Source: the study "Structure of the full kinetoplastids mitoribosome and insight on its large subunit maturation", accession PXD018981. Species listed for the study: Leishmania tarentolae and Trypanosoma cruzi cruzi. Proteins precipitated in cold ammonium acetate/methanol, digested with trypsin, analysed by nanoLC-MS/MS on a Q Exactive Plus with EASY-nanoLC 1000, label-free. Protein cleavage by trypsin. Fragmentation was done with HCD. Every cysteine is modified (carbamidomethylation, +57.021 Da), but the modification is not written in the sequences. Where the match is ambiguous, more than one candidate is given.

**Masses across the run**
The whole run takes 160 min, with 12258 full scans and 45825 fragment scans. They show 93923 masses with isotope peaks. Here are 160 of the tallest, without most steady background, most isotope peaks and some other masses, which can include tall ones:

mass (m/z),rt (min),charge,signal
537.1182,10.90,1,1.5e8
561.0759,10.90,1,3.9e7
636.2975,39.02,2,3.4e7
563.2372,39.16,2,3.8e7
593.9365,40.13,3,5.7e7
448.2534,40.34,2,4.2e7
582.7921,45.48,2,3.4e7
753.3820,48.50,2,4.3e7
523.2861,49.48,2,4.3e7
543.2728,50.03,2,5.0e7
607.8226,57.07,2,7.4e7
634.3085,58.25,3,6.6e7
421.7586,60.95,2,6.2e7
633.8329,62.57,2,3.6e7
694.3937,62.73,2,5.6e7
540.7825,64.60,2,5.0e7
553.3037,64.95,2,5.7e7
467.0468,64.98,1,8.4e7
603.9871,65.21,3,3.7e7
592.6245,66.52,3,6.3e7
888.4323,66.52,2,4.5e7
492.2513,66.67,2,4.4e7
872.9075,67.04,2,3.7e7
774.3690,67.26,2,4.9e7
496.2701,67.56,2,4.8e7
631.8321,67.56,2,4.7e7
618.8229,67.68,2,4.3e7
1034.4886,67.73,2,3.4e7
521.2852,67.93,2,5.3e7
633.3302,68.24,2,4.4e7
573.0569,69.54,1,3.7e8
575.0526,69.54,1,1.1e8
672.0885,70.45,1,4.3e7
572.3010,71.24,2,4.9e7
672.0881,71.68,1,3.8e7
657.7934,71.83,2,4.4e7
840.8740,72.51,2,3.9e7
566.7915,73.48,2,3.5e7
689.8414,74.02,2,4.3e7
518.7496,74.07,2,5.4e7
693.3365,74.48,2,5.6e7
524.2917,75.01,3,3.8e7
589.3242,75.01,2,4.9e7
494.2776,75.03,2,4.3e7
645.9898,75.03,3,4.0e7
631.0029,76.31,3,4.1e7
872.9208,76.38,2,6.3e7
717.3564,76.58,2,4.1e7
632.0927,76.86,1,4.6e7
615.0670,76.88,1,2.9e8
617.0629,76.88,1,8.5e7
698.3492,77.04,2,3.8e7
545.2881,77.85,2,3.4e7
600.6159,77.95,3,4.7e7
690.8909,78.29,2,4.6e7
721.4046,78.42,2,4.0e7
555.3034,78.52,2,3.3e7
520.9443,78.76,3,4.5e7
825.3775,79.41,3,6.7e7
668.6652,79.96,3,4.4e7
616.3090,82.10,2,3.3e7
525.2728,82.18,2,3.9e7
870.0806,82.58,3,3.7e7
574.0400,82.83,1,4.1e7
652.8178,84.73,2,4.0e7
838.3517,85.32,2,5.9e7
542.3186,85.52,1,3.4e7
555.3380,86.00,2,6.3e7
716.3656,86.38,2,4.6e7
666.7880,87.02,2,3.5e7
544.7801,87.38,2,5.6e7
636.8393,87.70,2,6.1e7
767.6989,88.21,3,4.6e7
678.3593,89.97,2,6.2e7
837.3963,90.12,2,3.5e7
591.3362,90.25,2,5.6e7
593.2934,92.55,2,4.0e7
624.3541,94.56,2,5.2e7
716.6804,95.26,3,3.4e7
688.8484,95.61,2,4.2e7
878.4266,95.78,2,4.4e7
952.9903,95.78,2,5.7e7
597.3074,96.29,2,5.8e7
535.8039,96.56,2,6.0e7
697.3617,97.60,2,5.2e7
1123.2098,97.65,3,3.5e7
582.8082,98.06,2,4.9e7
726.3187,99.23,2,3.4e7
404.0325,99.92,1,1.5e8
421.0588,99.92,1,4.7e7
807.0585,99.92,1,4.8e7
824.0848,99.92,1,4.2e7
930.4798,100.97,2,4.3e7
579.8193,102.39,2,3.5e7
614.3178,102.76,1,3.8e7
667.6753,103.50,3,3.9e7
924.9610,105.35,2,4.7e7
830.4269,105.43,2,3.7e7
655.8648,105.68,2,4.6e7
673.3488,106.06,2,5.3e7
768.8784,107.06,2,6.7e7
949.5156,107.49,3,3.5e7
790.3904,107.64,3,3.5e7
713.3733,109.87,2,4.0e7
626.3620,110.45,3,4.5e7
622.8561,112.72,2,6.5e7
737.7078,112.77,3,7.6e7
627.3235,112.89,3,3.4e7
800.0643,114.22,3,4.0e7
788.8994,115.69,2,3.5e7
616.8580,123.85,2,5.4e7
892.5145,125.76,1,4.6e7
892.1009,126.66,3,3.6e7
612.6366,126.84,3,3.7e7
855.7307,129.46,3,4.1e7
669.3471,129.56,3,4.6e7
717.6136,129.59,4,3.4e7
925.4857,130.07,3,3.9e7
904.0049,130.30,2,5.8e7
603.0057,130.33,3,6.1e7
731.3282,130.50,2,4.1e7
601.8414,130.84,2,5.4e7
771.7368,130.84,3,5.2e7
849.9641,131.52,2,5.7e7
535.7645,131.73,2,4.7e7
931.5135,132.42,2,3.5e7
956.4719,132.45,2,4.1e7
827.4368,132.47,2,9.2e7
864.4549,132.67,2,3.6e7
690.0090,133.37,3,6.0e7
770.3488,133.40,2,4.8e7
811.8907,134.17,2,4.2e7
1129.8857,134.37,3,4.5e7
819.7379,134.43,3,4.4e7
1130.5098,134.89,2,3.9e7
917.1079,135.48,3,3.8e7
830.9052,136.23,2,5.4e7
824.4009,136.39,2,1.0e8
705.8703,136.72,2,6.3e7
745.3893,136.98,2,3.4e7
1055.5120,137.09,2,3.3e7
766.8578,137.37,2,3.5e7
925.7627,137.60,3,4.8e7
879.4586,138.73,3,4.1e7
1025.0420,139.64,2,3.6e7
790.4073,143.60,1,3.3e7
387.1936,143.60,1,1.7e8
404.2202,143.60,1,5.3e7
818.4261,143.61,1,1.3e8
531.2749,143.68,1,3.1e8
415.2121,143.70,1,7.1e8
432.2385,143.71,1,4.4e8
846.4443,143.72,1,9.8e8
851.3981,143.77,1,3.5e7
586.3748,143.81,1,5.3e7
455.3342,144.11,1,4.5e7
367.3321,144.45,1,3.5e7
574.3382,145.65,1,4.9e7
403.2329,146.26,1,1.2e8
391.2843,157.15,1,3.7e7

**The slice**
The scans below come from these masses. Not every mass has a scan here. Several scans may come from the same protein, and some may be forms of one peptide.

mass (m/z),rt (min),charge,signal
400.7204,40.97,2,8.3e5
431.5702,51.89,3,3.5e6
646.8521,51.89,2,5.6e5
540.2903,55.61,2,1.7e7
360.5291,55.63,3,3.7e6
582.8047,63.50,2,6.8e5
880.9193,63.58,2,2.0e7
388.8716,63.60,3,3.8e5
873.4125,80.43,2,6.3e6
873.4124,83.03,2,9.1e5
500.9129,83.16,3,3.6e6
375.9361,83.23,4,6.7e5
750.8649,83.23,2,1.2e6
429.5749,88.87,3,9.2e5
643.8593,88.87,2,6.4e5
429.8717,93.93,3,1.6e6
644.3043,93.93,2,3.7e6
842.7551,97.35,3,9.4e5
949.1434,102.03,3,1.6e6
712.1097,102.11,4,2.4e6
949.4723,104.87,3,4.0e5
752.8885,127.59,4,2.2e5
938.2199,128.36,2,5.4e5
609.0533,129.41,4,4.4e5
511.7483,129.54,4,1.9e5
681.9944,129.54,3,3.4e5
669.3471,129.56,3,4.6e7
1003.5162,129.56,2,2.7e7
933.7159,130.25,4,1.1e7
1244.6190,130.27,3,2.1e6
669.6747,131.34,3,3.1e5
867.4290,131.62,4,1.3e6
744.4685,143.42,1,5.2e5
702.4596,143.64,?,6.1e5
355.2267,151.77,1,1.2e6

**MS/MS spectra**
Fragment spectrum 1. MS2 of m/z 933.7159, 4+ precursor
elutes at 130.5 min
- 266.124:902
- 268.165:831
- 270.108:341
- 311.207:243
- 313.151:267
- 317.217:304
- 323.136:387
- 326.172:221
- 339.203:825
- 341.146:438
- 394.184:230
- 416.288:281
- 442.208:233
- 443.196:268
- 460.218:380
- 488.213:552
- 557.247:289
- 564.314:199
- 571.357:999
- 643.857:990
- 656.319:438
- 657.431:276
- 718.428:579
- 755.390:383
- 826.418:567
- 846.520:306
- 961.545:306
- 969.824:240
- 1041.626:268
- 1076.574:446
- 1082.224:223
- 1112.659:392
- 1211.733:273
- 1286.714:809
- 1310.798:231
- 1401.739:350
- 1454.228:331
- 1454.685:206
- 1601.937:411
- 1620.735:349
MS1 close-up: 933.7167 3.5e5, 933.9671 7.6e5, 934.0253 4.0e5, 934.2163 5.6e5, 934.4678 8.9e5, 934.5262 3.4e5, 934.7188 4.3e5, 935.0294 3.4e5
Hits:
#1 FDGPAPVAAPQNMNSTKTNEFIDPIDDKFPVSIR (confidence 90%)
From: Uncharacterized protein (LtaPh_3300100, A0A640KW45)
Marked peaks: 268.165: internal APV, 270.108: internal DGP, 326.172: internal IDP, 339.203: internal APVA, 341.146: internal DGPA, 460.218: a5, 488.213: b5, 564.314: internal PVAAPQ, 571.357: y5, 643.857: y11^2, 718.428: y6, 826.418: b9, 846.520: y7, 961.545: y8, 1076.574: y9, 1082.224: y29^3, 1286.714: y11, 1401.739: y12

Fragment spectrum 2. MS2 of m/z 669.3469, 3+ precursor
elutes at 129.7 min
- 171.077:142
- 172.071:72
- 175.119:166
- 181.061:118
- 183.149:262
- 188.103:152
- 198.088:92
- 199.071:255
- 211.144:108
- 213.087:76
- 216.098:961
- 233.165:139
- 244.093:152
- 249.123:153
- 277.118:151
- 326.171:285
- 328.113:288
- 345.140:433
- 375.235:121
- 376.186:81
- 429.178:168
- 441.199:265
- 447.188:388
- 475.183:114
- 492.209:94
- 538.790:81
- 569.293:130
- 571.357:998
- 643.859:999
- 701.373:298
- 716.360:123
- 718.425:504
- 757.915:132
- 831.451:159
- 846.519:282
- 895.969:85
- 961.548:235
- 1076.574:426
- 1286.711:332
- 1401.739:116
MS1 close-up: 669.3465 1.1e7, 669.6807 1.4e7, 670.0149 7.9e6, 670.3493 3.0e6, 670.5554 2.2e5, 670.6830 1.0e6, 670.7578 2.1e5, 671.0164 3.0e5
Relative to scan 1, the neutral mass is about 1725.82 Da lighter. Shared peaks include that scan's y5, y6, y7, y8, y9, y11, y11^2 and y12.
Hits:
#1 TNEFIDPIDDKFPVSIR (confidence 99%)
From: Uncharacterized protein (LtaPh_3300100, A0A640KW45)
Marked peaks: 175.119: y1, 183.149: internal PI-28, 188.103: a2, 198.088: b2-18, 199.071: b2-17, 211.144: internal PI, 213.087: internal DP, 216.098: b2, 244.093: internal NE, 249.123: internal EF-28, 277.118: internal EF, 326.171: internal IDP, 328.113: b3-17, 345.140: b3, 375.235: y3, 376.186: internal FID, 441.199: internal DPID, 475.183: b4-17, 492.209: b4, 538.790: y9^2, 569.293: internal PIDDK, 571.357: y5, 643.859: y11^2, 701.373: y12^2, 716.360: internal PIDDKF, 718.425: y6, 757.915: y13^2, 831.451: y14^2, 846.519: y7, 895.969: y15^2, 961.548: y8, 1076.574: y9, 1286.711: y11, 1401.739: y12

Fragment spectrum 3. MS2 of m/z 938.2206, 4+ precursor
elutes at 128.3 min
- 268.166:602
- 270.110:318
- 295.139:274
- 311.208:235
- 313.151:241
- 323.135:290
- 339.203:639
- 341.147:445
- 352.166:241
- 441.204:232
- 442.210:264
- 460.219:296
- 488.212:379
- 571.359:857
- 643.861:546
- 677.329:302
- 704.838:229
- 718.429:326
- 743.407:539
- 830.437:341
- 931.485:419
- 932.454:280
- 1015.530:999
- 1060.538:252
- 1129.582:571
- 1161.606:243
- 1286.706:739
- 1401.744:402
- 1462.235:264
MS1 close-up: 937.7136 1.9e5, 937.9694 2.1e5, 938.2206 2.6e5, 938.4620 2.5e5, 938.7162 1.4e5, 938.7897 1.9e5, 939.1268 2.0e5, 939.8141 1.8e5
Hits:
#1 FDGPAPVAAPQNM[+15.9949]NSTKTNEFIDPIDDKFPVSIR as its M+2 isotope (confidence 55%)
#2 something unlisted (confidence 45%)
From: Uncharacterized protein (LtaPh_3300100, A0A640KW45), if the peptide is right
Marked peaks: 268.166: internal APV, 270.110: internal DGP, 339.203: internal APVA, 341.147: internal DGPA, 460.219: a5, 488.212: b5, 571.359: y5, 643.861: y11^2, 718.429: y6, 1161.606: y20^2, 1286.706: y11, 1401.744: y12

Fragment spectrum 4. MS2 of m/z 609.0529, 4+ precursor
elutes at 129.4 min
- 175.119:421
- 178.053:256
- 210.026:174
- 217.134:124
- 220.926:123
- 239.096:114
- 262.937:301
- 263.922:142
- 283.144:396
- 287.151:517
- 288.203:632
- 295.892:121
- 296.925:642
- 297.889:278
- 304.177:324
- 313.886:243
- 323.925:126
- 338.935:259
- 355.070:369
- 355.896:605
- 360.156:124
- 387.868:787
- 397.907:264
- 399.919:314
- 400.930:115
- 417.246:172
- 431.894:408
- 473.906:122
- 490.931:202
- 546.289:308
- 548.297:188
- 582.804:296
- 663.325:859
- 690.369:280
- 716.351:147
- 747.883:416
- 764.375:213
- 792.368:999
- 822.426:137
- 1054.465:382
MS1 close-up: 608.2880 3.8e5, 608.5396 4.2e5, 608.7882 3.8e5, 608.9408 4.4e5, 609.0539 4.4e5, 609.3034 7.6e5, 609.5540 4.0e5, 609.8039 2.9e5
Hits:
#1 FRPFDEFDSKGREYIEELR (confidence 99%)
From: Uncharacterized protein (LtaPh_3300100, A0A640KW45)
Marked peaks: 175.119: y1, 287.151: b2-17, 288.203: y2, 304.177: b2, 360.156: internal PFD, 417.246: y3, 546.289: y4, 548.297: b4, 582.804: y9^2, 663.325: b5, 690.369: y11^2, 747.883: y12^2, 764.375: a6, 792.368: b6, 1054.465: b8

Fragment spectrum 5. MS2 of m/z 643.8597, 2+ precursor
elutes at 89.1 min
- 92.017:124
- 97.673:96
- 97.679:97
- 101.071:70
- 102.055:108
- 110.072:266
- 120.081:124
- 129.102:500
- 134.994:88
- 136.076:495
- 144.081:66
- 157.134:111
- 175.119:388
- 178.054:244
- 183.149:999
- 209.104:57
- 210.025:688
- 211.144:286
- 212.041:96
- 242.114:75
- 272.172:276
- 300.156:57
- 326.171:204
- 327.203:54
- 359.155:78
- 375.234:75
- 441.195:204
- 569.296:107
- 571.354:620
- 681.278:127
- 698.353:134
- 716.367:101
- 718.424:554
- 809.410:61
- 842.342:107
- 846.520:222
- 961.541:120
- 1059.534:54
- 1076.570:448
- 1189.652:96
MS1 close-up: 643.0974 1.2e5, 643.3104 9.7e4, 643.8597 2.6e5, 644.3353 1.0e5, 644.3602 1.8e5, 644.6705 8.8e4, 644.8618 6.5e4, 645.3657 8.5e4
Relative to scan 2, the neutral mass is about 719.31 Da lighter. Shared peaks include that scan's y1, y3, y5, y6, y7, y8 and y9.
Hits:
#1 PIDDKFPVSIR (confidence 99%)
From: Uncharacterized protein (LtaPh_3300100, A0A640KW45)
Marked peaks: 120.081: immonium F, 175.119: y1, 183.149: a2, 211.144: b2, 326.171: b3, 359.155: internal DDK, 375.234: y3, 441.195: b4, 569.296: b5, 571.354: y5, 698.353: b6-18, 716.367: b6, 718.424: y6, 846.520: y7, 961.541: y8, 1059.534: y9-17, 1076.570: y9, 1189.652: y10

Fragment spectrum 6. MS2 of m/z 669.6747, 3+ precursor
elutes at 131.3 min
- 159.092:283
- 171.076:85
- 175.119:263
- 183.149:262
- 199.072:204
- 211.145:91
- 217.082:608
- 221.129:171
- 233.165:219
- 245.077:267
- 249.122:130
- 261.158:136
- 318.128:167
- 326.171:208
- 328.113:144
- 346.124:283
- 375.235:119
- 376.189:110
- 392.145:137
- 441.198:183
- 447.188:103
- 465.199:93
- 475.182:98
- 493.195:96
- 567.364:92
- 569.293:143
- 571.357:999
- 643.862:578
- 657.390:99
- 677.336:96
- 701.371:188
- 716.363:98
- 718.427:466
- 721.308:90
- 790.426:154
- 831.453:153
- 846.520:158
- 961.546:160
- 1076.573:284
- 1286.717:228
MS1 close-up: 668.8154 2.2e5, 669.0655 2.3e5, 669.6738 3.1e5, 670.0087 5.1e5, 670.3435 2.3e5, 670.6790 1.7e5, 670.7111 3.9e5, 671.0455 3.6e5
Against scan 2, the neutral mass is about 0.98 Da heavier. Shared peaks include scan 2's y6, y7, y8, y9, y11, y11^2, y12^2 and y14^2. Shifted by that mass: scan 2's b2 to 217.082, b3 to 346.124, b4 to 493.195.
Hits:
#1 TN[+0.9840]EFIDPIDDKFPVSIR (confidence 98%)
From: Uncharacterized protein (LtaPh_3300100, A0A640KW45)
Marked peaks: 175.119: y1, 183.149: internal PI-28, 199.072: b2-18, 211.145: internal PI, 217.082: b2, 233.165: internal FI-28, 245.077: internal N[+0.9840]E, 261.158: internal FI, 318.128: a3, 326.171: internal IDP, 328.113: b3-18, 346.124: b3, 375.235: y3, 376.189: internal FID, 392.145: internal N[+0.9840]EF, 441.198: internal DPID, 465.199: a4, 475.182: b4-18, 493.195: b4, 569.293: internal PIDDK, 571.357: y5, 643.862: y11^2, 701.371: y12^2, 716.363: internal PIDDKF, 718.427: y6, 721.308: b6, 831.453: y14^2, 846.520: y7, 961.546: y8, 1076.573: y9, 1286.717: y11

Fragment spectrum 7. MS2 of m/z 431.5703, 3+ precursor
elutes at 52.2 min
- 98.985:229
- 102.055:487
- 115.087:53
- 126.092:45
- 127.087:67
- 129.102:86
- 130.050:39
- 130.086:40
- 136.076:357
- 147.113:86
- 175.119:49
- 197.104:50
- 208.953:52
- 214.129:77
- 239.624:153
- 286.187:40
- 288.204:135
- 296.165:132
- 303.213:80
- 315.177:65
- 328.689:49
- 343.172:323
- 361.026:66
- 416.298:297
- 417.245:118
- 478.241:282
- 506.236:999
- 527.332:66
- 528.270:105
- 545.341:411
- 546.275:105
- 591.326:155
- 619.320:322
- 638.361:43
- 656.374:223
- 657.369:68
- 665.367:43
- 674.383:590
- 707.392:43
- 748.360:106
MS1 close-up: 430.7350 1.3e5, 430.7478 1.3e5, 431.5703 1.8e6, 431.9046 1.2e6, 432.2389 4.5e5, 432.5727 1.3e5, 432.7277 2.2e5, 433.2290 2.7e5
Hits:
#1 GREYIEELRK (confidence 99%)
From: Uncharacterized protein (LtaPh_3300100, A0A640KW45)
Marked peaks: 102.055: immonium E, 129.102: y1-18, 130.086: y1-17, 136.076: immonium Y, 147.113: y1, 197.104: b2-17, 214.129: b2, 286.187: y2-17, 303.213: y2, 315.177: a3, 328.689: y5-18^2, 343.172: b3, 416.298: y3, 478.241: a4, 506.236: b4, 527.332: y4-18, 545.341: y4, 591.326: a5, 619.320: b5, 656.374: y5-18, 674.383: y5, 748.360: b6

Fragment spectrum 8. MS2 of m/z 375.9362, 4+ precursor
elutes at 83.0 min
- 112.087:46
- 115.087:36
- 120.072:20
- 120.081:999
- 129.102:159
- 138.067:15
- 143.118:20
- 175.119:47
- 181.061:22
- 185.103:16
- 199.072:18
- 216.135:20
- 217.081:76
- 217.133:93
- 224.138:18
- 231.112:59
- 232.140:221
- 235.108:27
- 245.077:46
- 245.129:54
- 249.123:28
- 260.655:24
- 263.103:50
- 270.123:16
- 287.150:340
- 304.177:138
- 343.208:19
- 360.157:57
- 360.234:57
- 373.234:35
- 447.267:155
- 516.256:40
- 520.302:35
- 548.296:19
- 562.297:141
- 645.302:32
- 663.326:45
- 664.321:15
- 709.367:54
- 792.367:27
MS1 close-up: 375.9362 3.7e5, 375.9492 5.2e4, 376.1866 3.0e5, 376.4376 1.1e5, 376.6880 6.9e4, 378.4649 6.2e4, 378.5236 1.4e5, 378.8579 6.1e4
Against scan 4, this peptide measures about 932.47 Da lighter. Shared peaks include scan 4's b2, b4, b5, b6 and y1. Moved by the same mass, divided by the ion's charge: that scan's y11^2 to 224.138 (y4^2 here).
Hits:
#1 FRPFDEFDSKGR (confidence 99%)
From: Uncharacterized protein (LtaPh_3300100, A0A640KW45)
Marked peaks: 112.087: immonium R-17, 120.081: immonium F, 175.119: y1, 216.135: internal SK, 217.081: internal DE-28, 217.133: internal PF-28, 224.138: y4^2, 232.140: y2, 235.108: internal FD-28, 245.077: internal DE, 245.129: internal PF, 263.103: internal FD, 287.150: b2-17, 304.177: b2, 343.208: y3-17, 360.157: internal PFD, 360.234: y3, 373.234: a3, 447.267: y4, 516.256: internal RPFD, 520.302: a4, 548.296: b4, 562.297: y5, 663.326: b5, 709.367: y6, 792.367: b6

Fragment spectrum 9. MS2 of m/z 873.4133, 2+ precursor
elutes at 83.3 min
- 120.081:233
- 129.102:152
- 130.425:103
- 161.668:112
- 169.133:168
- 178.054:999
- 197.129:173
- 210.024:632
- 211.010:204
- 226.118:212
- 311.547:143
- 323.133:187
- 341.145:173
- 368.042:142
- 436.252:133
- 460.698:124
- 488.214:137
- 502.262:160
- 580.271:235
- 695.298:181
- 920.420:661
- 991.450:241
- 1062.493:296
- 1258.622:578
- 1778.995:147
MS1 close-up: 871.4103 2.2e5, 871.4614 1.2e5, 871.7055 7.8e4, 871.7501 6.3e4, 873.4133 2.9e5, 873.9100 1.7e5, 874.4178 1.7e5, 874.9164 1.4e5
Hits:
#1 FDGPAPVAAPQN[+0.9840]MNSTK (confidence 80%)
#2 FDGPAPVAAPQNMN[+0.9840]STK (confidence 5%)
Positional isomers that this scan does not fully resolve.
From: Uncharacterized protein (LtaPh_3300100, A0A640KW45)
Marked peaks (top candidate): 120.081: immonium F, 129.102: y1-18, 226.118: internal GPA, 341.145: internal PQN[+0.9840], 436.252: internal PAPVA, 488.214: b5, 580.271: y5, 695.298: y6, 920.420: y8, 991.450: y9, 1062.493: y10, 1258.622: y12

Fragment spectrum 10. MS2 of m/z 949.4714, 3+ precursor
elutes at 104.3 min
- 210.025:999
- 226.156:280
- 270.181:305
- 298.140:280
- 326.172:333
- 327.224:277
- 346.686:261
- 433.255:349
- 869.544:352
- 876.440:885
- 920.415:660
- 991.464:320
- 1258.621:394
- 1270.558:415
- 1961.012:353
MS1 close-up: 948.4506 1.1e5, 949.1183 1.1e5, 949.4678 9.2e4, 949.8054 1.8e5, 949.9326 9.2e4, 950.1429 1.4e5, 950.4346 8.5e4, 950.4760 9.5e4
Hits:
#1 YRIPSQMPKFDGPAPVAAPQN[+0.9840]MNSTK (confidence 30%)
#2 YRIPSQMPKFDGPAPVAAPQNMN[+0.9840]STK (confidence 25%)
#3 YRIPSQMPKFDGPAPVAAPQ[+0.9840]NMNSTK (confidence 5%)
#4 something unlisted (confidence 40%)
Positional isomers that this scan does not fully resolve.
From: Uncharacterized protein (LtaPh_3300100, A0A640KW45), if the peptide is right
Marked peaks (top candidate): 226.156: internal PK, 433.255: b3, 876.440: b7, 920.415: y8, 991.464: y9, 1258.621: y12

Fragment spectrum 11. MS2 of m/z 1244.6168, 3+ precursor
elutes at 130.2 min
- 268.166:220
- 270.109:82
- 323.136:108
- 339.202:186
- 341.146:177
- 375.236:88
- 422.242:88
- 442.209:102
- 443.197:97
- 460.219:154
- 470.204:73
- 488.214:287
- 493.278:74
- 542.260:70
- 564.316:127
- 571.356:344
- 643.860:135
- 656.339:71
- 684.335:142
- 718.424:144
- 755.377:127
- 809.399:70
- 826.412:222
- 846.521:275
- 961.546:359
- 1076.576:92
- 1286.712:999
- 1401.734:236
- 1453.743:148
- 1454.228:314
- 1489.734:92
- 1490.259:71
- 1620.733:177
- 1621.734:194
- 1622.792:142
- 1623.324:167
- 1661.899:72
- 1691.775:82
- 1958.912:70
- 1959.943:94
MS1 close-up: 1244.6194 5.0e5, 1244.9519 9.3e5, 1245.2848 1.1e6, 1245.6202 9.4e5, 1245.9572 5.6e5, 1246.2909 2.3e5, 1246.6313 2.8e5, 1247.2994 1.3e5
The same neutral mass as scan 1, at another charge and at about the same time. Recurring here: that scan's y5, y6, y7, y8, y9, y11, y11^2 and y12.
Hits:
#1 FDGPAPVAAPQNMNSTKTNEFIDPIDDKFPVSIR (confidence 90%)
From: Uncharacterized protein (LtaPh_3300100, A0A640KW45)
Marked peaks: 268.166: internal APV, 270.109: internal DGP, 339.202: internal APVA, 341.146: internal DGPA, 375.236: y3, 460.219: a5, 470.204: b5-18, 488.214: b5, 564.316: internal PVAAPQ, 571.356: y5, 643.860: y11^2, 656.339: a7, 684.335: b7, 718.424: y6, 755.377: b8, 826.412: b9, 846.521: y7, 961.546: y8, 1076.576: y9, 1286.712: y11, 1401.734: y12, 1661.899: y14

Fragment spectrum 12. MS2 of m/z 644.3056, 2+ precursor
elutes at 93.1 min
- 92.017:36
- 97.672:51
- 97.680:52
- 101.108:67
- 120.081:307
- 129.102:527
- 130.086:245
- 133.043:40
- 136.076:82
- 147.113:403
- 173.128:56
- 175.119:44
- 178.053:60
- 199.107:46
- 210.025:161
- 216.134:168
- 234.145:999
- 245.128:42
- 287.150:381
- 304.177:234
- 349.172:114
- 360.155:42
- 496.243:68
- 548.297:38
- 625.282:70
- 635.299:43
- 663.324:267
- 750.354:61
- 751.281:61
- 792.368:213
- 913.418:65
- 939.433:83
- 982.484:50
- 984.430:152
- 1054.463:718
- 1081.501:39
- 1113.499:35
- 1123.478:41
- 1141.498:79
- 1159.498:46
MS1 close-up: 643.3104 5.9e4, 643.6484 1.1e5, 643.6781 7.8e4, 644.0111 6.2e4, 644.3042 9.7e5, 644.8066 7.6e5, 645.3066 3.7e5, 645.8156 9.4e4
Against scan 8, this peptide measures about 213.12 Da lighter. Recurring here: that scan's b2, b4, b5 and b6. Shifted by that mass: scan 8's y3 to 147.113 (y1 here), y4 to 234.145 (y2 here), y5 to 349.172 (y3 here), y6 to 496.243 (y4 here).
Hits:
#1 FRPFDEFDSK (confidence 99%)
From: Uncharacterized protein (LtaPh_3300100, A0A640KW45)
Marked peaks: 101.108: immonium K, 120.081: immonium F, 129.102: y1-18, 130.086: y1-17, 147.113: y1, 216.134: y2-18, 234.145: y2, 245.128: internal PF, 287.150: b2-17, 304.177: b2, 349.172: y3, 360.155: internal PFD, 496.243: y4, 548.297: b4, 625.282: y5, 635.299: p-18^2, 663.324: b5, 792.368: b6, 939.433: b7, 984.430: y8, 1054.463: b8, 1113.499: a9, 1123.478: b9-18, 1141.498: b9

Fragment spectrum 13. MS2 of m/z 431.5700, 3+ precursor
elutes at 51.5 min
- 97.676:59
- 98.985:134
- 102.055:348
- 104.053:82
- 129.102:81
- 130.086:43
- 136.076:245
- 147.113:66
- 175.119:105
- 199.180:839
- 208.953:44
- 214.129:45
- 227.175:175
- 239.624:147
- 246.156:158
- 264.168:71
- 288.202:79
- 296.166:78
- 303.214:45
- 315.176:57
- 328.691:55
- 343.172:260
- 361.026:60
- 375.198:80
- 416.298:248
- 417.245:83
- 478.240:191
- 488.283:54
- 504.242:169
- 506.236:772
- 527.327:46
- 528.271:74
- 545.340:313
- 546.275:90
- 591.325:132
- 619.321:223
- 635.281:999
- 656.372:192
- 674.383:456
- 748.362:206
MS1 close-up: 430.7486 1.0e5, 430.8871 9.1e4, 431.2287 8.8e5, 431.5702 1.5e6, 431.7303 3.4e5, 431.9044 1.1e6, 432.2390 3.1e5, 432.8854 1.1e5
The same precursor as scan 7. Recurring here: that scan's b4, b5, b6, y1, y2, y3, y4 and y5.
Hits:
#1 GREYIEELRK (confidence 99%)
From: Uncharacterized protein (LtaPh_3300100, A0A640KW45)
Marked peaks: 102.055: immonium E, 129.102: y1-18, 130.086: y1-17, 136.076: immonium Y, 147.113: y1, 214.129: b2, 264.168: y4-18^2, 303.214: y2, 315.176: a3, 328.691: y5-18^2, 343.172: b3, 416.298: y3, 478.240: a4, 506.236: b4, 527.327: y4-18, 545.340: y4, 591.325: a5, 619.321: b5, 656.372: y5-18, 674.383: y5, 748.362: b6

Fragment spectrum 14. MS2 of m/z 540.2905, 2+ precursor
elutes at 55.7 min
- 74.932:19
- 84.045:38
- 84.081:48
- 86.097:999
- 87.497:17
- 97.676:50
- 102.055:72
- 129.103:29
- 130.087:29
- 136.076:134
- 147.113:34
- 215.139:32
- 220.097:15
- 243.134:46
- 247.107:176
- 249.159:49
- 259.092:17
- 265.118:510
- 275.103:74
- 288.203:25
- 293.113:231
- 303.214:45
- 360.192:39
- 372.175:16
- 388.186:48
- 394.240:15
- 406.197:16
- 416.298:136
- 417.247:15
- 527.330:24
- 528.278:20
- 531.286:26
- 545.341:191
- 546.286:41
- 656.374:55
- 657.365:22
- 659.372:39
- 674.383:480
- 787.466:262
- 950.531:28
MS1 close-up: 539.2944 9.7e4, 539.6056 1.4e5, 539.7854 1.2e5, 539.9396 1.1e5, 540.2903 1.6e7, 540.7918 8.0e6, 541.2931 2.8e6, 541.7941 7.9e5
Against scan 13, this peptide measures about 213.12 Da lighter. Shared peaks include that scan's y1, y2, y3, y4 and y5. Shifted by that mass: that scan's b4 to 293.113 (b2 here), b5 to 406.197 (b3 here).
Hits:
#1 EYIEELRK (confidence 99%)
From: Uncharacterized protein (LtaPh_3300100, A0A640KW45)
Marked peaks: 84.045: immonium E-18, 84.081: immonium K-17, 86.097: immonium L/I, 102.055: a1, 129.103: y1-18, 130.087: y1-17, 136.076: immonium Y, 147.113: y1, 215.139: internal IE-28, 243.134: internal IE, 259.092: internal EE, 265.118: a2, 275.103: b2-18, 293.113: b2, 303.214: y2, 372.175: internal IEE, 388.186: b3-18, 394.240: y6^2, 406.197: b3, 416.298: y3, 527.330: y4-18, 528.278: internal EELR, 531.286: p-18^2, 545.341: y4, 656.374: y5-18, 674.383: y5, 787.466: y6, 950.531: y7

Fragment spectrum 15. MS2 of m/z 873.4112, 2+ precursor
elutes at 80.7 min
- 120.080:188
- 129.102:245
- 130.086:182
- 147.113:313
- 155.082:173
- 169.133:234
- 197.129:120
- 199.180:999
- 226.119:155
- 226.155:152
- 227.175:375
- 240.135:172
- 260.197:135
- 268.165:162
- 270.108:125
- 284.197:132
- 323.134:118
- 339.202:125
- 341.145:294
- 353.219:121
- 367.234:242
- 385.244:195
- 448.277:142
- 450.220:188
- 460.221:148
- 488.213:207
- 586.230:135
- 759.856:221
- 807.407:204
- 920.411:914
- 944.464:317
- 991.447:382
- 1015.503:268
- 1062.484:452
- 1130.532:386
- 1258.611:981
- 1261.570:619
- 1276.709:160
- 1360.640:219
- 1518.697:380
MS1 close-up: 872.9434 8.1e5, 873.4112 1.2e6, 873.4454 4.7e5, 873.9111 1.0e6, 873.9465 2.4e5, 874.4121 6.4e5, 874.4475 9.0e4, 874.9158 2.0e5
Hits:
#1 FDGPAPVAAPQNMN[+0.9840]STK (confidence 75%)
#2 FDGPAPVAAPQN[+0.9840]MNSTK (confidence 5%)
#3 something unlisted (confidence 20%)
Positional isomers that this scan does not fully resolve.
From: Uncharacterized protein (LtaPh_3300100, A0A640KW45), if the peptide is right
Marked peaks (top candidate): 120.080: immonium F, 129.102: y1-18, 130.086: y1-17, 147.113: y1, 226.119: internal GPA, 240.135: internal AAP, 268.165: internal APV, 270.108: internal DGP, 339.202: internal APVA, 341.145: internal DGPA, 450.220: y4, 460.221: a5, 488.213: b5, 586.230: internal PQNMN[+0.9840], 920.411: y8, 991.447: y9, 1062.484: y10, 1258.611: y12

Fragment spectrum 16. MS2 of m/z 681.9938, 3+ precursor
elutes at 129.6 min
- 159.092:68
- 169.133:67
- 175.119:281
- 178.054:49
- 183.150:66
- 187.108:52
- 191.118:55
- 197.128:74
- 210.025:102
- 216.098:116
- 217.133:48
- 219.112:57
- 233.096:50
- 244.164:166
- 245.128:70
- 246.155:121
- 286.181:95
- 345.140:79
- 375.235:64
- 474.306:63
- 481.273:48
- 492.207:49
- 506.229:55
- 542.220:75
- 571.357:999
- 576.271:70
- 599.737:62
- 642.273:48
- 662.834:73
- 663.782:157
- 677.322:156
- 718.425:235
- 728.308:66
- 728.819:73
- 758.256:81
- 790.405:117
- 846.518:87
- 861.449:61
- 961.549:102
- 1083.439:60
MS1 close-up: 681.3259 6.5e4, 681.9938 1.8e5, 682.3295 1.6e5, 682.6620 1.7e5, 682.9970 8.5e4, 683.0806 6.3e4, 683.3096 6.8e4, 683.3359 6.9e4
Against scan 2, this peptide measures about 37.94 Da heavier. Recurring here: that scan's b3, b4, y1, y3, y5, y6, y7 and y8. Moved by the same mass, divided by the ion's charge: that scan's y11^2 to 662.834.
Hits:
#1 TNEFIDPIDDKFPVSIR with a calcium ion in place of two protons (+37.947 Da); the site is not settled (confidence 90%)
From: Uncharacterized protein (LtaPh_3300100, A0A640KW45)
Marked peaks: 169.133: internal PV-28, 175.119: y1, 187.108: internal VS, 197.128: internal PV, 216.098: b2, 217.133: internal FP-28, 245.128: internal FP, 286.181: y5^2, 345.140: b3, 375.235: y3, 474.306: y4, 481.273: y8^2, 492.207: b4, 571.357: y5, 662.834: y11^2, 663.782: b11^2, 718.425: y6, 728.308: b12-18^2, 846.518: y7, 961.549: y8, 1083.439: b9

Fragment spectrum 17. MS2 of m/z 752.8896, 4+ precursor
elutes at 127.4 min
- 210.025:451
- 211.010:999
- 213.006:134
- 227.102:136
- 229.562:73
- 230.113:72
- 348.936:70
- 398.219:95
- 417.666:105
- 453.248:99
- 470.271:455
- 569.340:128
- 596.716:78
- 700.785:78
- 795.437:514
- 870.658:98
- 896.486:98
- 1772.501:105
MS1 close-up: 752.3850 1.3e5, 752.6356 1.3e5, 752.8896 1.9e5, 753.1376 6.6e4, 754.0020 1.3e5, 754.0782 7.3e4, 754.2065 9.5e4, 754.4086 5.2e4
Hits:
#1 GVKGFPFREAFLTQMNASETPEVPPTR as its M+2 isotope (confidence 60%)
#2 something unlisted (confidence 40%)
From: Uncharacterized protein (LtaPh_3300100, A0A640KW45), if the peptide is right
Marked peaks: 398.219: y7^2, 453.248: y4-17, 470.271: y4, 569.340: y5, 795.437: y7, 896.486: y8

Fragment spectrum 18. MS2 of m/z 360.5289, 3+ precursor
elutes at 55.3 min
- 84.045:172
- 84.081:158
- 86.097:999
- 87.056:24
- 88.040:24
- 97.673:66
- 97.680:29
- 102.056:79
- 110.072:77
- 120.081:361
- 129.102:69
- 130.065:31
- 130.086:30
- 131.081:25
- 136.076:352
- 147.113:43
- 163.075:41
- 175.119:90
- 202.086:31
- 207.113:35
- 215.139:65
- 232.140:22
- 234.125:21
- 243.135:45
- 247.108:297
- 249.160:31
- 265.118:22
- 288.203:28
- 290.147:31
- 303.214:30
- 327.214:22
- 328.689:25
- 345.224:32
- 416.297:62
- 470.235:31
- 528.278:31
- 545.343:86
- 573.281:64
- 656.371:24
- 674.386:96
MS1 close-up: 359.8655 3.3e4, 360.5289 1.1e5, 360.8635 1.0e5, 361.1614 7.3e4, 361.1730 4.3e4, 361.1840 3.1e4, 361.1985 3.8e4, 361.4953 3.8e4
The same neutral mass as scan 14, at another charge and at about the same time. Shared peaks include that scan's y1, y2, y3, y4 and y5.
Hits:
#1 EYIEELRK (confidence 98%)
From: Uncharacterized protein (LtaPh_3300100, A0A640KW45)
Marked peaks: 84.045: immonium E-18, 84.081: immonium K-17, 86.097: immonium L/I, 102.056: a1, 129.102: y1-18, 130.086: y1-17, 136.076: immonium Y, 147.113: y1, 215.139: internal IE-28, 243.135: internal IE, 265.118: a2, 303.214: y2, 328.689: y5-18^2, 416.297: y3, 528.278: internal EELR, 545.343: y4, 656.371: y5-18, 674.386: y5

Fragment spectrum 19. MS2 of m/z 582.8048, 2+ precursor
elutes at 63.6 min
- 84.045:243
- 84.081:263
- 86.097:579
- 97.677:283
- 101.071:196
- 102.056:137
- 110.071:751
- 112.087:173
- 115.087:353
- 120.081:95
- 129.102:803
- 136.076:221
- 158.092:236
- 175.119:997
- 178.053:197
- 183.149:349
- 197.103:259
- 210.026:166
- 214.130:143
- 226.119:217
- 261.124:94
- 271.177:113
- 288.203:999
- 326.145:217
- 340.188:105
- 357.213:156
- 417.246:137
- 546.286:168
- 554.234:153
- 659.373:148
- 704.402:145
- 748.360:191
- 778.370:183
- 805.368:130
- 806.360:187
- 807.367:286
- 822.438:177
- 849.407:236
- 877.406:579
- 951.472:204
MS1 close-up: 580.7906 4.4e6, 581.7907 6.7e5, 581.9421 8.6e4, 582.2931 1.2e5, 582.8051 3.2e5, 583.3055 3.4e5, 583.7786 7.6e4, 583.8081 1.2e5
Compared with scan 13, this peptide measures about 128.09 Da lighter. The peaks in common include that scan's b2 and b6. Shifted by that mass: that scan's y2 to 175.119 (y1 here), y3 to 288.203 (y2 here), y4 to 417.246 (y3 here), y5 to 546.286 (y4 here).
Hits:
#1 GREYIEELR (confidence 99%)
From: Uncharacterized protein (LtaPh_3300100, A0A640KW45)
Marked peaks: 84.045: immonium E-18, 86.097: immonium L/I, 102.056: immonium E, 112.087: immonium R-17, 136.076: immonium Y, 158.092: y1-17, 175.119: y1, 197.103: b2-17, 214.130: b2, 271.177: y2-17, 288.203: y2, 326.145: b3-17, 417.246: y3, 546.286: y4, 659.373: y5, 748.360: b6, 822.438: y6, 849.407: a7, 877.406: b7, 951.472: y7

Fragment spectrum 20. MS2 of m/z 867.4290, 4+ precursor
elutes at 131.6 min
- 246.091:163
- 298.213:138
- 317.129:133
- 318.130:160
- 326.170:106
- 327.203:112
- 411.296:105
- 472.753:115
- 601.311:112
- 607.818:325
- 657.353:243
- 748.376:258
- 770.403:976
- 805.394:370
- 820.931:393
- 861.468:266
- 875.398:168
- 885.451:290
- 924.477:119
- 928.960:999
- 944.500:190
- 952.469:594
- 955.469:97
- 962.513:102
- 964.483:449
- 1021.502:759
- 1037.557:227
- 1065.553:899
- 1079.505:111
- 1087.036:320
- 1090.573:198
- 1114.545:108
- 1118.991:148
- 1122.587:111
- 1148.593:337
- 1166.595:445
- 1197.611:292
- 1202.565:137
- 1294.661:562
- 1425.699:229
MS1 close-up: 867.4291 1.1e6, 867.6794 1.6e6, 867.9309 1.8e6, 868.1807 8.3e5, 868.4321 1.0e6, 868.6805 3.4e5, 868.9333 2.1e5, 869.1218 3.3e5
Hits:
#1 GFPFREAFLTQMNASETPEVPPTRETIMNR (confidence 90%)
From: Uncharacterized protein (LtaPh_3300100, A0A640KW45)
Marked peaks: 246.091: internal MN, 317.129: internal MNA, 318.130: internal SET, 326.170: internal PEV, 601.311: internal PFREA, 607.818: y10^2, 657.353: y11^2, 748.376: internal PFREAF, 770.403: y13^2, 805.394: b7, 820.931: y14^2, 885.451: y15^2, 924.477: a8, 928.960: y16^2, 952.469: b8, 955.469: y17-18^2, 964.483: y17^2, 1021.502: y18^2, 1037.557: a9, 1065.553: b9, 1087.036: y19^2, 1148.593: b10-18, 1166.595: b10, 1197.611: y10-17, 1294.661: b11, 1425.699: b12

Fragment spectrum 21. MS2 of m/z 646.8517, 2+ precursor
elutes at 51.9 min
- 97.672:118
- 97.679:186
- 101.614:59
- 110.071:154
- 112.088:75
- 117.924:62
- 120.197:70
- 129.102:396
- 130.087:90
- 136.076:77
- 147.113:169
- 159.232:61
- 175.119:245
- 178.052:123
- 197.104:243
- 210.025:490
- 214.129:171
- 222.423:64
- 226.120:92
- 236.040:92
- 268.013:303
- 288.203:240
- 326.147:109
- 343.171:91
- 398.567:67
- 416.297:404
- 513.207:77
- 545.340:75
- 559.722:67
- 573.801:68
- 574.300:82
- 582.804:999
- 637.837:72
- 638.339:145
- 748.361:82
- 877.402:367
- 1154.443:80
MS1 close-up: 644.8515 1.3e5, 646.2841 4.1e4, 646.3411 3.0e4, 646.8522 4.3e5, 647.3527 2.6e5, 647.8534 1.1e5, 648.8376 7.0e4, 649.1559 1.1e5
The same neutral mass as scan 7, in a different charge state and at about the same time. Shared peaks include scan 7's b2, b3, b6, y1, y3 and y4.
Hits:
#1 GREYIEELRK (confidence 99%)
From: Uncharacterized protein (LtaPh_3300100, A0A640KW45)
Marked peaks: 112.088: immonium R-17, 129.102: y1-18, 130.087: y1-17, 136.076: immonium Y, 147.113: y1, 197.104: b2-17, 214.129: b2, 326.147: b3-17, 343.171: b3, 416.297: y3, 545.340: y4, 573.801: b9^2, 574.300: b9^2 13C, 638.339: p-17^2, 748.361: b6, 877.402: b7

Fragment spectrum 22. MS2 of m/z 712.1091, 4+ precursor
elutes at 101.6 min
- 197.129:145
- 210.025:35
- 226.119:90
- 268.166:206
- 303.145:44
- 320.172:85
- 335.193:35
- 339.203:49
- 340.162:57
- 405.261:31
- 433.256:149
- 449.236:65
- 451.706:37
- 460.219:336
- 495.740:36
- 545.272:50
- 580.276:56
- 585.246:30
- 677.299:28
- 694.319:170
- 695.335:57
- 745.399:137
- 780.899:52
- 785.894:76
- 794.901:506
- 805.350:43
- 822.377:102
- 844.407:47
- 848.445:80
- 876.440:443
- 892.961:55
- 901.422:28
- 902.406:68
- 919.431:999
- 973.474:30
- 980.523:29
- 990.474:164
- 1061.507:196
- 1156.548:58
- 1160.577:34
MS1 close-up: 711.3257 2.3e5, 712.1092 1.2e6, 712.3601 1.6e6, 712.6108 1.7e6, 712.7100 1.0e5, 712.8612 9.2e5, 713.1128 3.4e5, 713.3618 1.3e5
Hits:
#1 YRIPSQMPKFDGPAPVAAPQNMNSTK (confidence 99%)
From: Uncharacterized protein (LtaPh_3300100, A0A640KW45)
Marked peaks: 197.129: internal PV, 226.119: internal PQ, 268.166: internal APV, 303.145: b2-17, 320.172: b2, 335.193: y3, 339.203: internal APVA, 340.162: internal PQN, 405.261: a3, 433.256: b3, 449.236: y4, 451.706: y8-17^2, 460.219: y8^2, 495.740: y9^2, 545.272: internal PKFDG, 580.276: y5, 585.246: internal PQNMN, 677.299: y6-17, 694.319: y6, 745.399: b6, 785.894: b14-18^2, 794.901: b14^2, 805.350: y7-17, 822.377: y7, 848.445: a7, 876.440: b7, 892.961: b16^2, 901.422: y8-18, 902.406: y8-17, 919.431: y8, 990.474: y9, 1061.507: y10, 1160.577: y11

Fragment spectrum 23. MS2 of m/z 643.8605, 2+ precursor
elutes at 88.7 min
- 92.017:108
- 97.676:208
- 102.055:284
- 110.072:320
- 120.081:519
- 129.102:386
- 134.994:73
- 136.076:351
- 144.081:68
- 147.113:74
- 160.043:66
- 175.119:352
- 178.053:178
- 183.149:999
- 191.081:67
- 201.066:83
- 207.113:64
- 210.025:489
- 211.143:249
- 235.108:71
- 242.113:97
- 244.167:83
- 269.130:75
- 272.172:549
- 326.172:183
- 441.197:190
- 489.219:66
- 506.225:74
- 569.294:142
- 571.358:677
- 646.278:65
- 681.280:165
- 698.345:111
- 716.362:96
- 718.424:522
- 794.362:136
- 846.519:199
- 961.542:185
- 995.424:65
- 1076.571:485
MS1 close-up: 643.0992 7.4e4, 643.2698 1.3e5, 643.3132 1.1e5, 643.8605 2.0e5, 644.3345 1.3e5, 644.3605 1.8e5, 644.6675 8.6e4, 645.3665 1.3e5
The same precursor as scan 5 and at about the same time. Recurring here: scan 5's b5, b6, y1, y5, y6, y7, y8 and y9.
Hits:
#1 PIDDKFPVSIR (confidence 99%)
From: Uncharacterized protein (LtaPh_3300100, A0A640KW45)
Marked peaks: 120.081: immonium F, 175.119: y1, 183.149: a2, 211.143: b2, 326.172: b3, 441.197: b4, 506.225: internal DDKF, 569.294: b5, 571.358: y5, 698.345: b6-18, 716.362: b6, 718.424: y6, 846.519: y7, 961.542: y8, 1076.571: y9

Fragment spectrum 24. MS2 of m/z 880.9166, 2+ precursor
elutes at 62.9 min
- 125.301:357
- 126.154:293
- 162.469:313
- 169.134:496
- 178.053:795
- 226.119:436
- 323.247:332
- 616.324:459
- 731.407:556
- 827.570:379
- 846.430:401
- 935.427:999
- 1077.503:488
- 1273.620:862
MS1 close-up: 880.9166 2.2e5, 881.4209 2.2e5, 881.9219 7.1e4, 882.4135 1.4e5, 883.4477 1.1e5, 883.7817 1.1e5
Hits:
#1 FDGPAPVAAPQNM[+15.9949]NSTK (confidence 60%)
#2 something unlisted (confidence 40%)
From: Uncharacterized protein (LtaPh_3300100, A0A640KW45), if the peptide is right
Marked peaks: 226.119: internal GPA, 935.427: y8, 1077.503: y10, 1273.620: y12

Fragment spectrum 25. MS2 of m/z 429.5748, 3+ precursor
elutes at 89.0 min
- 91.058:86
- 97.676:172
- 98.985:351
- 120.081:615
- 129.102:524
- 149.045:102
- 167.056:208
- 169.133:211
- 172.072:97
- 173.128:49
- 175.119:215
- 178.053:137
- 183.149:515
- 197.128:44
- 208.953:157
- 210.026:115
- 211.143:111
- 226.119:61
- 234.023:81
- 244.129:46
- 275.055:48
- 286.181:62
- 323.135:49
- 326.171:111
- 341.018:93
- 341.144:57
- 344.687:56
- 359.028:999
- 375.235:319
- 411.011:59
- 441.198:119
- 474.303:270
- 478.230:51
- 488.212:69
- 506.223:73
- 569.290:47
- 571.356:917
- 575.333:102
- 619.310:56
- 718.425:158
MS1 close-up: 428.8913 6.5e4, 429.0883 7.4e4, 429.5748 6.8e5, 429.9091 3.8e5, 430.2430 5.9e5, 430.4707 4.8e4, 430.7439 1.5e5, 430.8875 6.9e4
The same neutral mass as scan 5, at another charge and at about the same time. Recurring here: that scan's b2, b3, b4, b5, y1, y3, y5 and y6.
Hits:
#1 PIDDKFPVSIR (confidence 99%)
From: Uncharacterized protein (LtaPh_3300100, A0A640KW45)
Marked peaks: 120.081: immonium F, 169.133: internal PV-28, 175.119: y1, 183.149: a2, 197.128: internal PV, 211.143: b2, 244.129: internal DK, 286.181: y5^2, 326.171: b3, 375.235: y3, 441.198: b4, 474.303: y4, 506.223: internal DDKF, 569.290: b5, 571.356: y5, 718.425: y6

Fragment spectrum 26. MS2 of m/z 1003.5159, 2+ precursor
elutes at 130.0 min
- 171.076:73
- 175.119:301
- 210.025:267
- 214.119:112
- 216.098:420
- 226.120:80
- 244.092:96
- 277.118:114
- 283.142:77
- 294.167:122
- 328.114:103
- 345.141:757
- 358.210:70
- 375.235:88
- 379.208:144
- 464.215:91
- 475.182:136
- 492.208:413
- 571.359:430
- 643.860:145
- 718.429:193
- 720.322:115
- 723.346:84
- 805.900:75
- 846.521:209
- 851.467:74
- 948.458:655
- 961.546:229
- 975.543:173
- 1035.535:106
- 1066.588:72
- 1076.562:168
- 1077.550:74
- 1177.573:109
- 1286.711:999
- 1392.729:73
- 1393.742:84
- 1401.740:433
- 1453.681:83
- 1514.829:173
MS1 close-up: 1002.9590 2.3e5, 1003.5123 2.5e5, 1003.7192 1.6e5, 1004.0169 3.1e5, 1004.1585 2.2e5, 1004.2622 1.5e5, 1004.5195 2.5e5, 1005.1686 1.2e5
Same neutral mass as scan 2, at another charge and at about the same time. Shared peaks include scan 2's y3, y5, y6, y7, y8, y11, y11^2 and y12.
Hits:
#1 TNEFIDPIDDKFPVSIR (confidence 99%)
From: Uncharacterized protein (LtaPh_3300100, A0A640KW45)
Marked peaks: 175.119: y1, 216.098: b2, 244.092: internal NE, 277.118: internal EF, 328.114: b3-17, 345.141: b3, 358.210: y3-17, 375.235: y3, 464.215: a4, 475.182: b4-17, 492.208: b4, 571.359: y5, 643.860: y11^2, 718.429: y6, 720.322: b6, 846.521: y7, 961.546: y8, 1286.711: y11, 1401.740: y12, 1514.829: y13

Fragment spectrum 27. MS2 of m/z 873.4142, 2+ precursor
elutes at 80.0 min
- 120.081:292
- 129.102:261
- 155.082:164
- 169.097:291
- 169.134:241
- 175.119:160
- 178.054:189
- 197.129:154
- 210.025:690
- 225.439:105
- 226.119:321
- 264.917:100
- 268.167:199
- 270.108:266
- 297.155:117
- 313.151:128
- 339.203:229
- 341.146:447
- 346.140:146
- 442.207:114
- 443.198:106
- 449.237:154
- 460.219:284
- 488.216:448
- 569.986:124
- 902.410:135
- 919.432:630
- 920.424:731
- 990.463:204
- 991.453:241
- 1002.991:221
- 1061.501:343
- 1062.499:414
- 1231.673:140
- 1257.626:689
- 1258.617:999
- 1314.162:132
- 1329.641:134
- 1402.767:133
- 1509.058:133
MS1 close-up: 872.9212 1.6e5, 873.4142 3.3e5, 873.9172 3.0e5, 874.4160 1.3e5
Hits:
#1 FDGPAPVAAPQN[+0.9840]MNSTK (confidence 60%)
#2 FDGPAPVAAPQ[+0.9840]NMNSTK (confidence 15%)
#3 something unlisted (confidence 25%)
Positional isomers that this scan does not fully resolve.
From: Uncharacterized protein (LtaPh_3300100, A0A640KW45), if the peptide is right
Marked peaks (top candidate): 120.081: immonium F, 129.102: y1-18, 226.119: internal GPA, 268.167: internal APV, 270.108: internal DGP, 297.155: internal APQ, 339.203: internal APVA, 341.146: internal PQN[+0.9840], 449.237: y4, 460.219: a5, 488.216: b5, 902.410: y8-18, 920.424: y8, 991.453: y9, 1062.499: y10, 1258.617: y12, 1329.641: y13

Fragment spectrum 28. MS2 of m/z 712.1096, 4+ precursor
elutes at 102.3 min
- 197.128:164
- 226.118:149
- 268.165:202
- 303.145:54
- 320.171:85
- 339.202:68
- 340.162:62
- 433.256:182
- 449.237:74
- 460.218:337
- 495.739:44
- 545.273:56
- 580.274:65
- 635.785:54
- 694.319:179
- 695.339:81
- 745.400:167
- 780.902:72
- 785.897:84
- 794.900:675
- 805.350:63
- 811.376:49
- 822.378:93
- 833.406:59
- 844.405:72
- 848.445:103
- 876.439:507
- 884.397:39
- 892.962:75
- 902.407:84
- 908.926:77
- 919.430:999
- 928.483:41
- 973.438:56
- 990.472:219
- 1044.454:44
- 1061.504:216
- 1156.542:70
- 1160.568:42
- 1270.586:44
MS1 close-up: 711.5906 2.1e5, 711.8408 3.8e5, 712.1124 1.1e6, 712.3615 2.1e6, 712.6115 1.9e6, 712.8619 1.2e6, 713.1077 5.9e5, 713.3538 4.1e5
The same precursor as scan 22. The peaks in common include scan 22's y6, y7, y8, y8^2, y9, y9^2, y10 and y11.
Hits:
#1 YRIPSQMPKFDGPAPVAAPQNMNSTK (confidence 99%)
From: Uncharacterized protein (LtaPh_3300100, A0A640KW45)
Marked peaks: 197.128: internal PV, 226.118: internal PQ, 268.165: internal APV, 303.145: b2-17, 320.171: b2, 339.202: internal APVA, 340.162: internal PQN, 433.256: b3, 449.237: y4, 460.218: y8^2, 495.739: y9^2, 545.273: internal PKFDG, 580.274: y5, 694.319: y6, 745.400: b6, 785.897: b14-18^2, 794.900: b14^2, 805.350: y7-17, 822.378: y7, 848.445: a7, 876.439: b7, 892.962: b16^2, 902.407: y8-17, 919.430: y8, 928.483: b17^2, 973.438: y9-17, 990.472: y9, 1061.504: y10, 1160.568: y11

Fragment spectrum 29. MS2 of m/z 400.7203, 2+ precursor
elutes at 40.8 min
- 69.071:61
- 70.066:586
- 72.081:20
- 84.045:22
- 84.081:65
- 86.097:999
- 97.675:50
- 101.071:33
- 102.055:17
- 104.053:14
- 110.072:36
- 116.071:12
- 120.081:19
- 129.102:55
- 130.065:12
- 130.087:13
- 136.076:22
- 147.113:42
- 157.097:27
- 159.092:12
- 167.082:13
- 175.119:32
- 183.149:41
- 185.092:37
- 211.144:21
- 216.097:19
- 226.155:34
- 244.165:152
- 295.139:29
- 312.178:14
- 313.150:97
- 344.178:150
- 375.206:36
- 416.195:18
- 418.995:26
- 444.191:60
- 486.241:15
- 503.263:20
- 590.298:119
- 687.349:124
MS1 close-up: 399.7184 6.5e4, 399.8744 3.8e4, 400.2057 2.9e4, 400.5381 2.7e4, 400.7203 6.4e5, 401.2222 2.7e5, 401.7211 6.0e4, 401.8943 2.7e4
Hits:
#1 IPSQMPK (confidence 95%)
From: Uncharacterized protein (LtaPh_3300100, A0A640KW45)
Marked peaks: 70.066: immonium P, 84.045: immonium Q-17, 84.081: immonium K-17, 86.097: immonium L/I, 101.071: immonium Q, 104.053: immonium M, 129.102: y1-18, 130.087: y1-17, 147.113: y1, 157.097: internal PS-28, 167.082: internal PS-18, 183.149: a2, 185.092: internal PS, 211.144: b2, 216.097: internal SQ, 226.155: y2-18, 244.165: y2, 295.139: internal PSQ-18, 313.150: internal PSQ, 344.178: y6^2, 375.206: y3, 444.191: internal PSQM, 486.241: y4-17, 503.263: y4, 590.298: y5, 687.349: y6

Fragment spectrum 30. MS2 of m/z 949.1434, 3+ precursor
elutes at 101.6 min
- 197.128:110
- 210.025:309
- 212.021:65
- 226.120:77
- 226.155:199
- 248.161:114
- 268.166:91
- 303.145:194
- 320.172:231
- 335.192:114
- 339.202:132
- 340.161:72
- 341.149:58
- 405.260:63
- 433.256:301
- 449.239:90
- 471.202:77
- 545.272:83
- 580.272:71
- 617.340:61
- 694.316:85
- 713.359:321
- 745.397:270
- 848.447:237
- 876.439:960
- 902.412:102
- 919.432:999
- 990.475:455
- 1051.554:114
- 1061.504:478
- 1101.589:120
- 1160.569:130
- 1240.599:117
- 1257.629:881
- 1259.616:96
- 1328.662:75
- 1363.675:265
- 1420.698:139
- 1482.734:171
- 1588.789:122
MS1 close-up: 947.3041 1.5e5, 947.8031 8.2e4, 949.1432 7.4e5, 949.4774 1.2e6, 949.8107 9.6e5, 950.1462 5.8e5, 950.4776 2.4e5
Same neutral mass as scan 28, at another charge. The peaks in common include that scan's b7, y4, y5, y6, y8, y9, y10 and y11.
Hits:
#1 YRIPSQMPKFDGPAPVAAPQNMNSTK (confidence 99%)
From: Uncharacterized protein (LtaPh_3300100, A0A640KW45)
Marked peaks: 197.128: internal PV, 226.120: internal PQ, 226.155: internal PK, 248.161: y2, 268.166: internal APV, 303.145: b2-17, 320.172: b2, 335.192: y3, 339.202: internal APVA, 340.161: internal PQN, 405.260: a3, 433.256: b3, 449.239: y4, 471.202: internal PQNM, 545.272: internal PKFDG, 580.272: y5, 617.340: b5, 694.316: y6, 713.359: y14^2, 745.397: b6, 848.447: a7, 876.439: b7, 902.412: y8-17, 919.432: y8, 990.475: y9, 1061.504: y10, 1101.589: b9, 1160.569: y11, 1240.599: y12-17, 1257.629: y12, 1328.662: y13, 1363.675: b11, 1420.698: b12, 1482.734: y15, 1588.789: b14

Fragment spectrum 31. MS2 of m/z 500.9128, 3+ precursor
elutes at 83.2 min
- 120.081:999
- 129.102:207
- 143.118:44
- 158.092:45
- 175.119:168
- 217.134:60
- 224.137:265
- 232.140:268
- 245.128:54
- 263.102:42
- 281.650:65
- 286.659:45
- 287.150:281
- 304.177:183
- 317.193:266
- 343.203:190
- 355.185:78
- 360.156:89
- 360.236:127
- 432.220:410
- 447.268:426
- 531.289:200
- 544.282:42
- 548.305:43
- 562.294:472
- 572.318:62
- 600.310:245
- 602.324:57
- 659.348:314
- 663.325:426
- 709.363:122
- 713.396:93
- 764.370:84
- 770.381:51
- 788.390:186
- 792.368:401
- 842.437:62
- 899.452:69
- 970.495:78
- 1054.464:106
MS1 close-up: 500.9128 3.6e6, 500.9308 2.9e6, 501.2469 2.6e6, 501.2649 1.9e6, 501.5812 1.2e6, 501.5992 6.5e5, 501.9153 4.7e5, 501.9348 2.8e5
Same neutral mass as scan 8, at another charge and at about the same time. The peaks in common include that scan's b6, y1, y2, y3, y4, y4^2, y5 and y6.
Hits:
#1 FRPFDEFDSKGR (confidence 99%)
From: Uncharacterized protein (LtaPh_3300100, A0A640KW45)
Marked peaks: 120.081: immonium F, 158.092: y1-17, 175.119: y1, 217.134: internal PF-28, 224.137: y4^2, 232.140: y2, 245.128: internal PF, 263.102: internal FD, 281.650: y5^2, 287.150: b2-17, 304.177: b2, 355.185: y6^2, 360.156: internal PFD, 360.236: y3, 447.268: y4, 544.282: y5-18, 562.294: y5, 663.325: b5, 709.363: y6, 764.370: a6, 792.368: b6, 1054.464: b8
Another precursor seems to contribute: IDRNTLEGAVDAAR, 3+, precursor 500.93. Ions: 317.193: y3, 432.220: y4, 531.289: y5, 600.310: b5, 602.324: y6, 659.348: y7, 713.396: b6, 788.390: y8, 842.437: b7, 899.452: b8, 970.495: b9

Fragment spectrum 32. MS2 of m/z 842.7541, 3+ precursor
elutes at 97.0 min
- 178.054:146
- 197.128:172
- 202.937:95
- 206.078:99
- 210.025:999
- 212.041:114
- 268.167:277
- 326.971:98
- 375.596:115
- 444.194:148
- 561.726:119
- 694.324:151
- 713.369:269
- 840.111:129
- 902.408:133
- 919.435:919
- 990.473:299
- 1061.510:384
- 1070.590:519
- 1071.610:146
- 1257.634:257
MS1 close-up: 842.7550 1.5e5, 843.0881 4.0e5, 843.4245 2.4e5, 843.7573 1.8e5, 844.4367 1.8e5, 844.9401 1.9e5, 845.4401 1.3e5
Against scan 22, the neutral mass is about 319.17 Da lighter. Shared peaks include scan 22's y6, y8, y9 and y10.
Hits:
#1 IPSQMPKFDGPAPVAAPQNMNSTK (confidence 90%)
From: Uncharacterized protein (LtaPh_3300100, A0A640KW45)
Marked peaks: 197.128: internal PV, 268.167: internal APV, 444.194: internal PSQM, 694.324: y6, 713.369: y14^2, 902.408: y8-17, 919.435: y8, 990.473: y9, 1061.510: y10, 1257.634: y12

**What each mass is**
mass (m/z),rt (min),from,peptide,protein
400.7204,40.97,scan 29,IPSQMPK,Uncharacterized protein (A0A640KW45)
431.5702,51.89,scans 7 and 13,GREYIEELRK,Uncharacterized protein (A0A640KW45)
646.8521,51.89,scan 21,GREYIEELRK,Uncharacterized protein (A0A640KW45)
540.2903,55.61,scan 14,EYIEELRK,Uncharacterized protein (A0A640KW45)
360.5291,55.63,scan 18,EYIEELRK,Uncharacterized protein (A0A640KW45)
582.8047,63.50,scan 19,GREYIEELR,Uncharacterized protein (A0A640KW45)
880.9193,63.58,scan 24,FDGPAPVAAPQNM[+15.9949]NSTK (uncertain),"Uncharacterized protein (A0A640KW45), if the peptide is right"
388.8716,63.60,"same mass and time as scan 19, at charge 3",GREYIEELR,Uncharacterized protein (A0A640KW45)
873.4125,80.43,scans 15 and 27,FDGPAPVAAPQNMN[+0.9840]STK (uncertain),"Uncharacterized protein (A0A640KW45), if the peptide is right"
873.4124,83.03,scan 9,FDGPAPVAAPQN[+0.9840]MNSTK (site uncertain),Uncharacterized protein (A0A640KW45)
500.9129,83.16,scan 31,FRPFDEFDSKGR,Uncharacterized protein (A0A640KW45)
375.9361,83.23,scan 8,FRPFDEFDSKGR,Uncharacterized protein (A0A640KW45)
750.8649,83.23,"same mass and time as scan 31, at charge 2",FRPFDEFDSKGR,Uncharacterized protein (A0A640KW45)
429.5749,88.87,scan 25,PIDDKFPVSIR,Uncharacterized protein (A0A640KW45)
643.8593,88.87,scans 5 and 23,PIDDKFPVSIR,Uncharacterized protein (A0A640KW45)
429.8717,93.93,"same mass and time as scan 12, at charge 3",FRPFDEFDSK,Uncharacterized protein (A0A640KW45)
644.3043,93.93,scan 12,FRPFDEFDSK,Uncharacterized protein (A0A640KW45)
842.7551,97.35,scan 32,IPSQMPKFDGPAPVAAPQNMNSTK,Uncharacterized protein (A0A640KW45)
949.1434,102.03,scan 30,YRIPSQMPKFDGPAPVAAPQNMNSTK,Uncharacterized protein (A0A640KW45)
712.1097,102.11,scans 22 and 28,YRIPSQMPKFDGPAPVAAPQNMNSTK,Uncharacterized protein (A0A640KW45)
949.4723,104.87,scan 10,YRIPSQMPKFDGPAPVAAPQN[+0.9840]MNSTK (only a guess),"Uncharacterized protein (A0A640KW45), if the peptide is right"
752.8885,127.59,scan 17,GVKGFPFREAFLTQMNASETPEVPPTR as its M+2 isotope (uncertain),"Uncharacterized protein (A0A640KW45), if the peptide is right"
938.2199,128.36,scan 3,FDGPAPVAAPQNM[+15.9949]NSTKTNEFIDPIDDKFPVSIR as its M+2 isotope (uncertain),"Uncharacterized protein (A0A640KW45), if the peptide is right"
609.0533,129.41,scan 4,FRPFDEFDSKGREYIEELR,Uncharacterized protein (A0A640KW45)
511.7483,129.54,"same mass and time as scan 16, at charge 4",TNEFIDPIDDKFPVSIR with a calcium ion in place of two protons (+37.947 Da) (unlocalised),Uncharacterized protein (A0A640KW45)
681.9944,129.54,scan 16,"TNEFIDPIDDKFPVSIR and a calcium ion in place of two protons (+37.947 Da), position not fixed by the fragments",Uncharacterized protein (A0A640KW45)
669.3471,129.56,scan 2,TNEFIDPIDDKFPVSIR,Uncharacterized protein (A0A640KW45)
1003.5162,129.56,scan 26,TNEFIDPIDDKFPVSIR,Uncharacterized protein (A0A640KW45)
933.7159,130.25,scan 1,FDGPAPVAAPQNMNSTKTNEFIDPIDDKFPVSIR,Uncharacterized protein (A0A640KW45)
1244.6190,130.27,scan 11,FDGPAPVAAPQNMNSTKTNEFIDPIDDKFPVSIR,Uncharacterized protein (A0A640KW45)
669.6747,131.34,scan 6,TN[+0.9840]EFIDPIDDKFPVSIR,Uncharacterized protein (A0A640KW45)
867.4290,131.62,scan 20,GFPFREAFLTQMNASETPEVPPTRETIMNR,Uncharacterized protein (A0A640KW45)
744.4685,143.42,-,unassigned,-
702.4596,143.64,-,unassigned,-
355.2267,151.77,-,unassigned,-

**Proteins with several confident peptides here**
- Scans 1, 2, 4, 5, 6, 7, 8, 9, 11, 12, 13, 14, 16, 18, 19, 20, 21, 22, 23, 25, 26, 28, 29, 30, 31 and 32: 14 peptides of Uncharacterized protein (LtaPh_3300100, A0A640KW45). These scans cover residues 14-56, 100-119 and 135-164 of its 505 residues. Scans 3, 10, 15, 17, 24 and 27 may belong here too.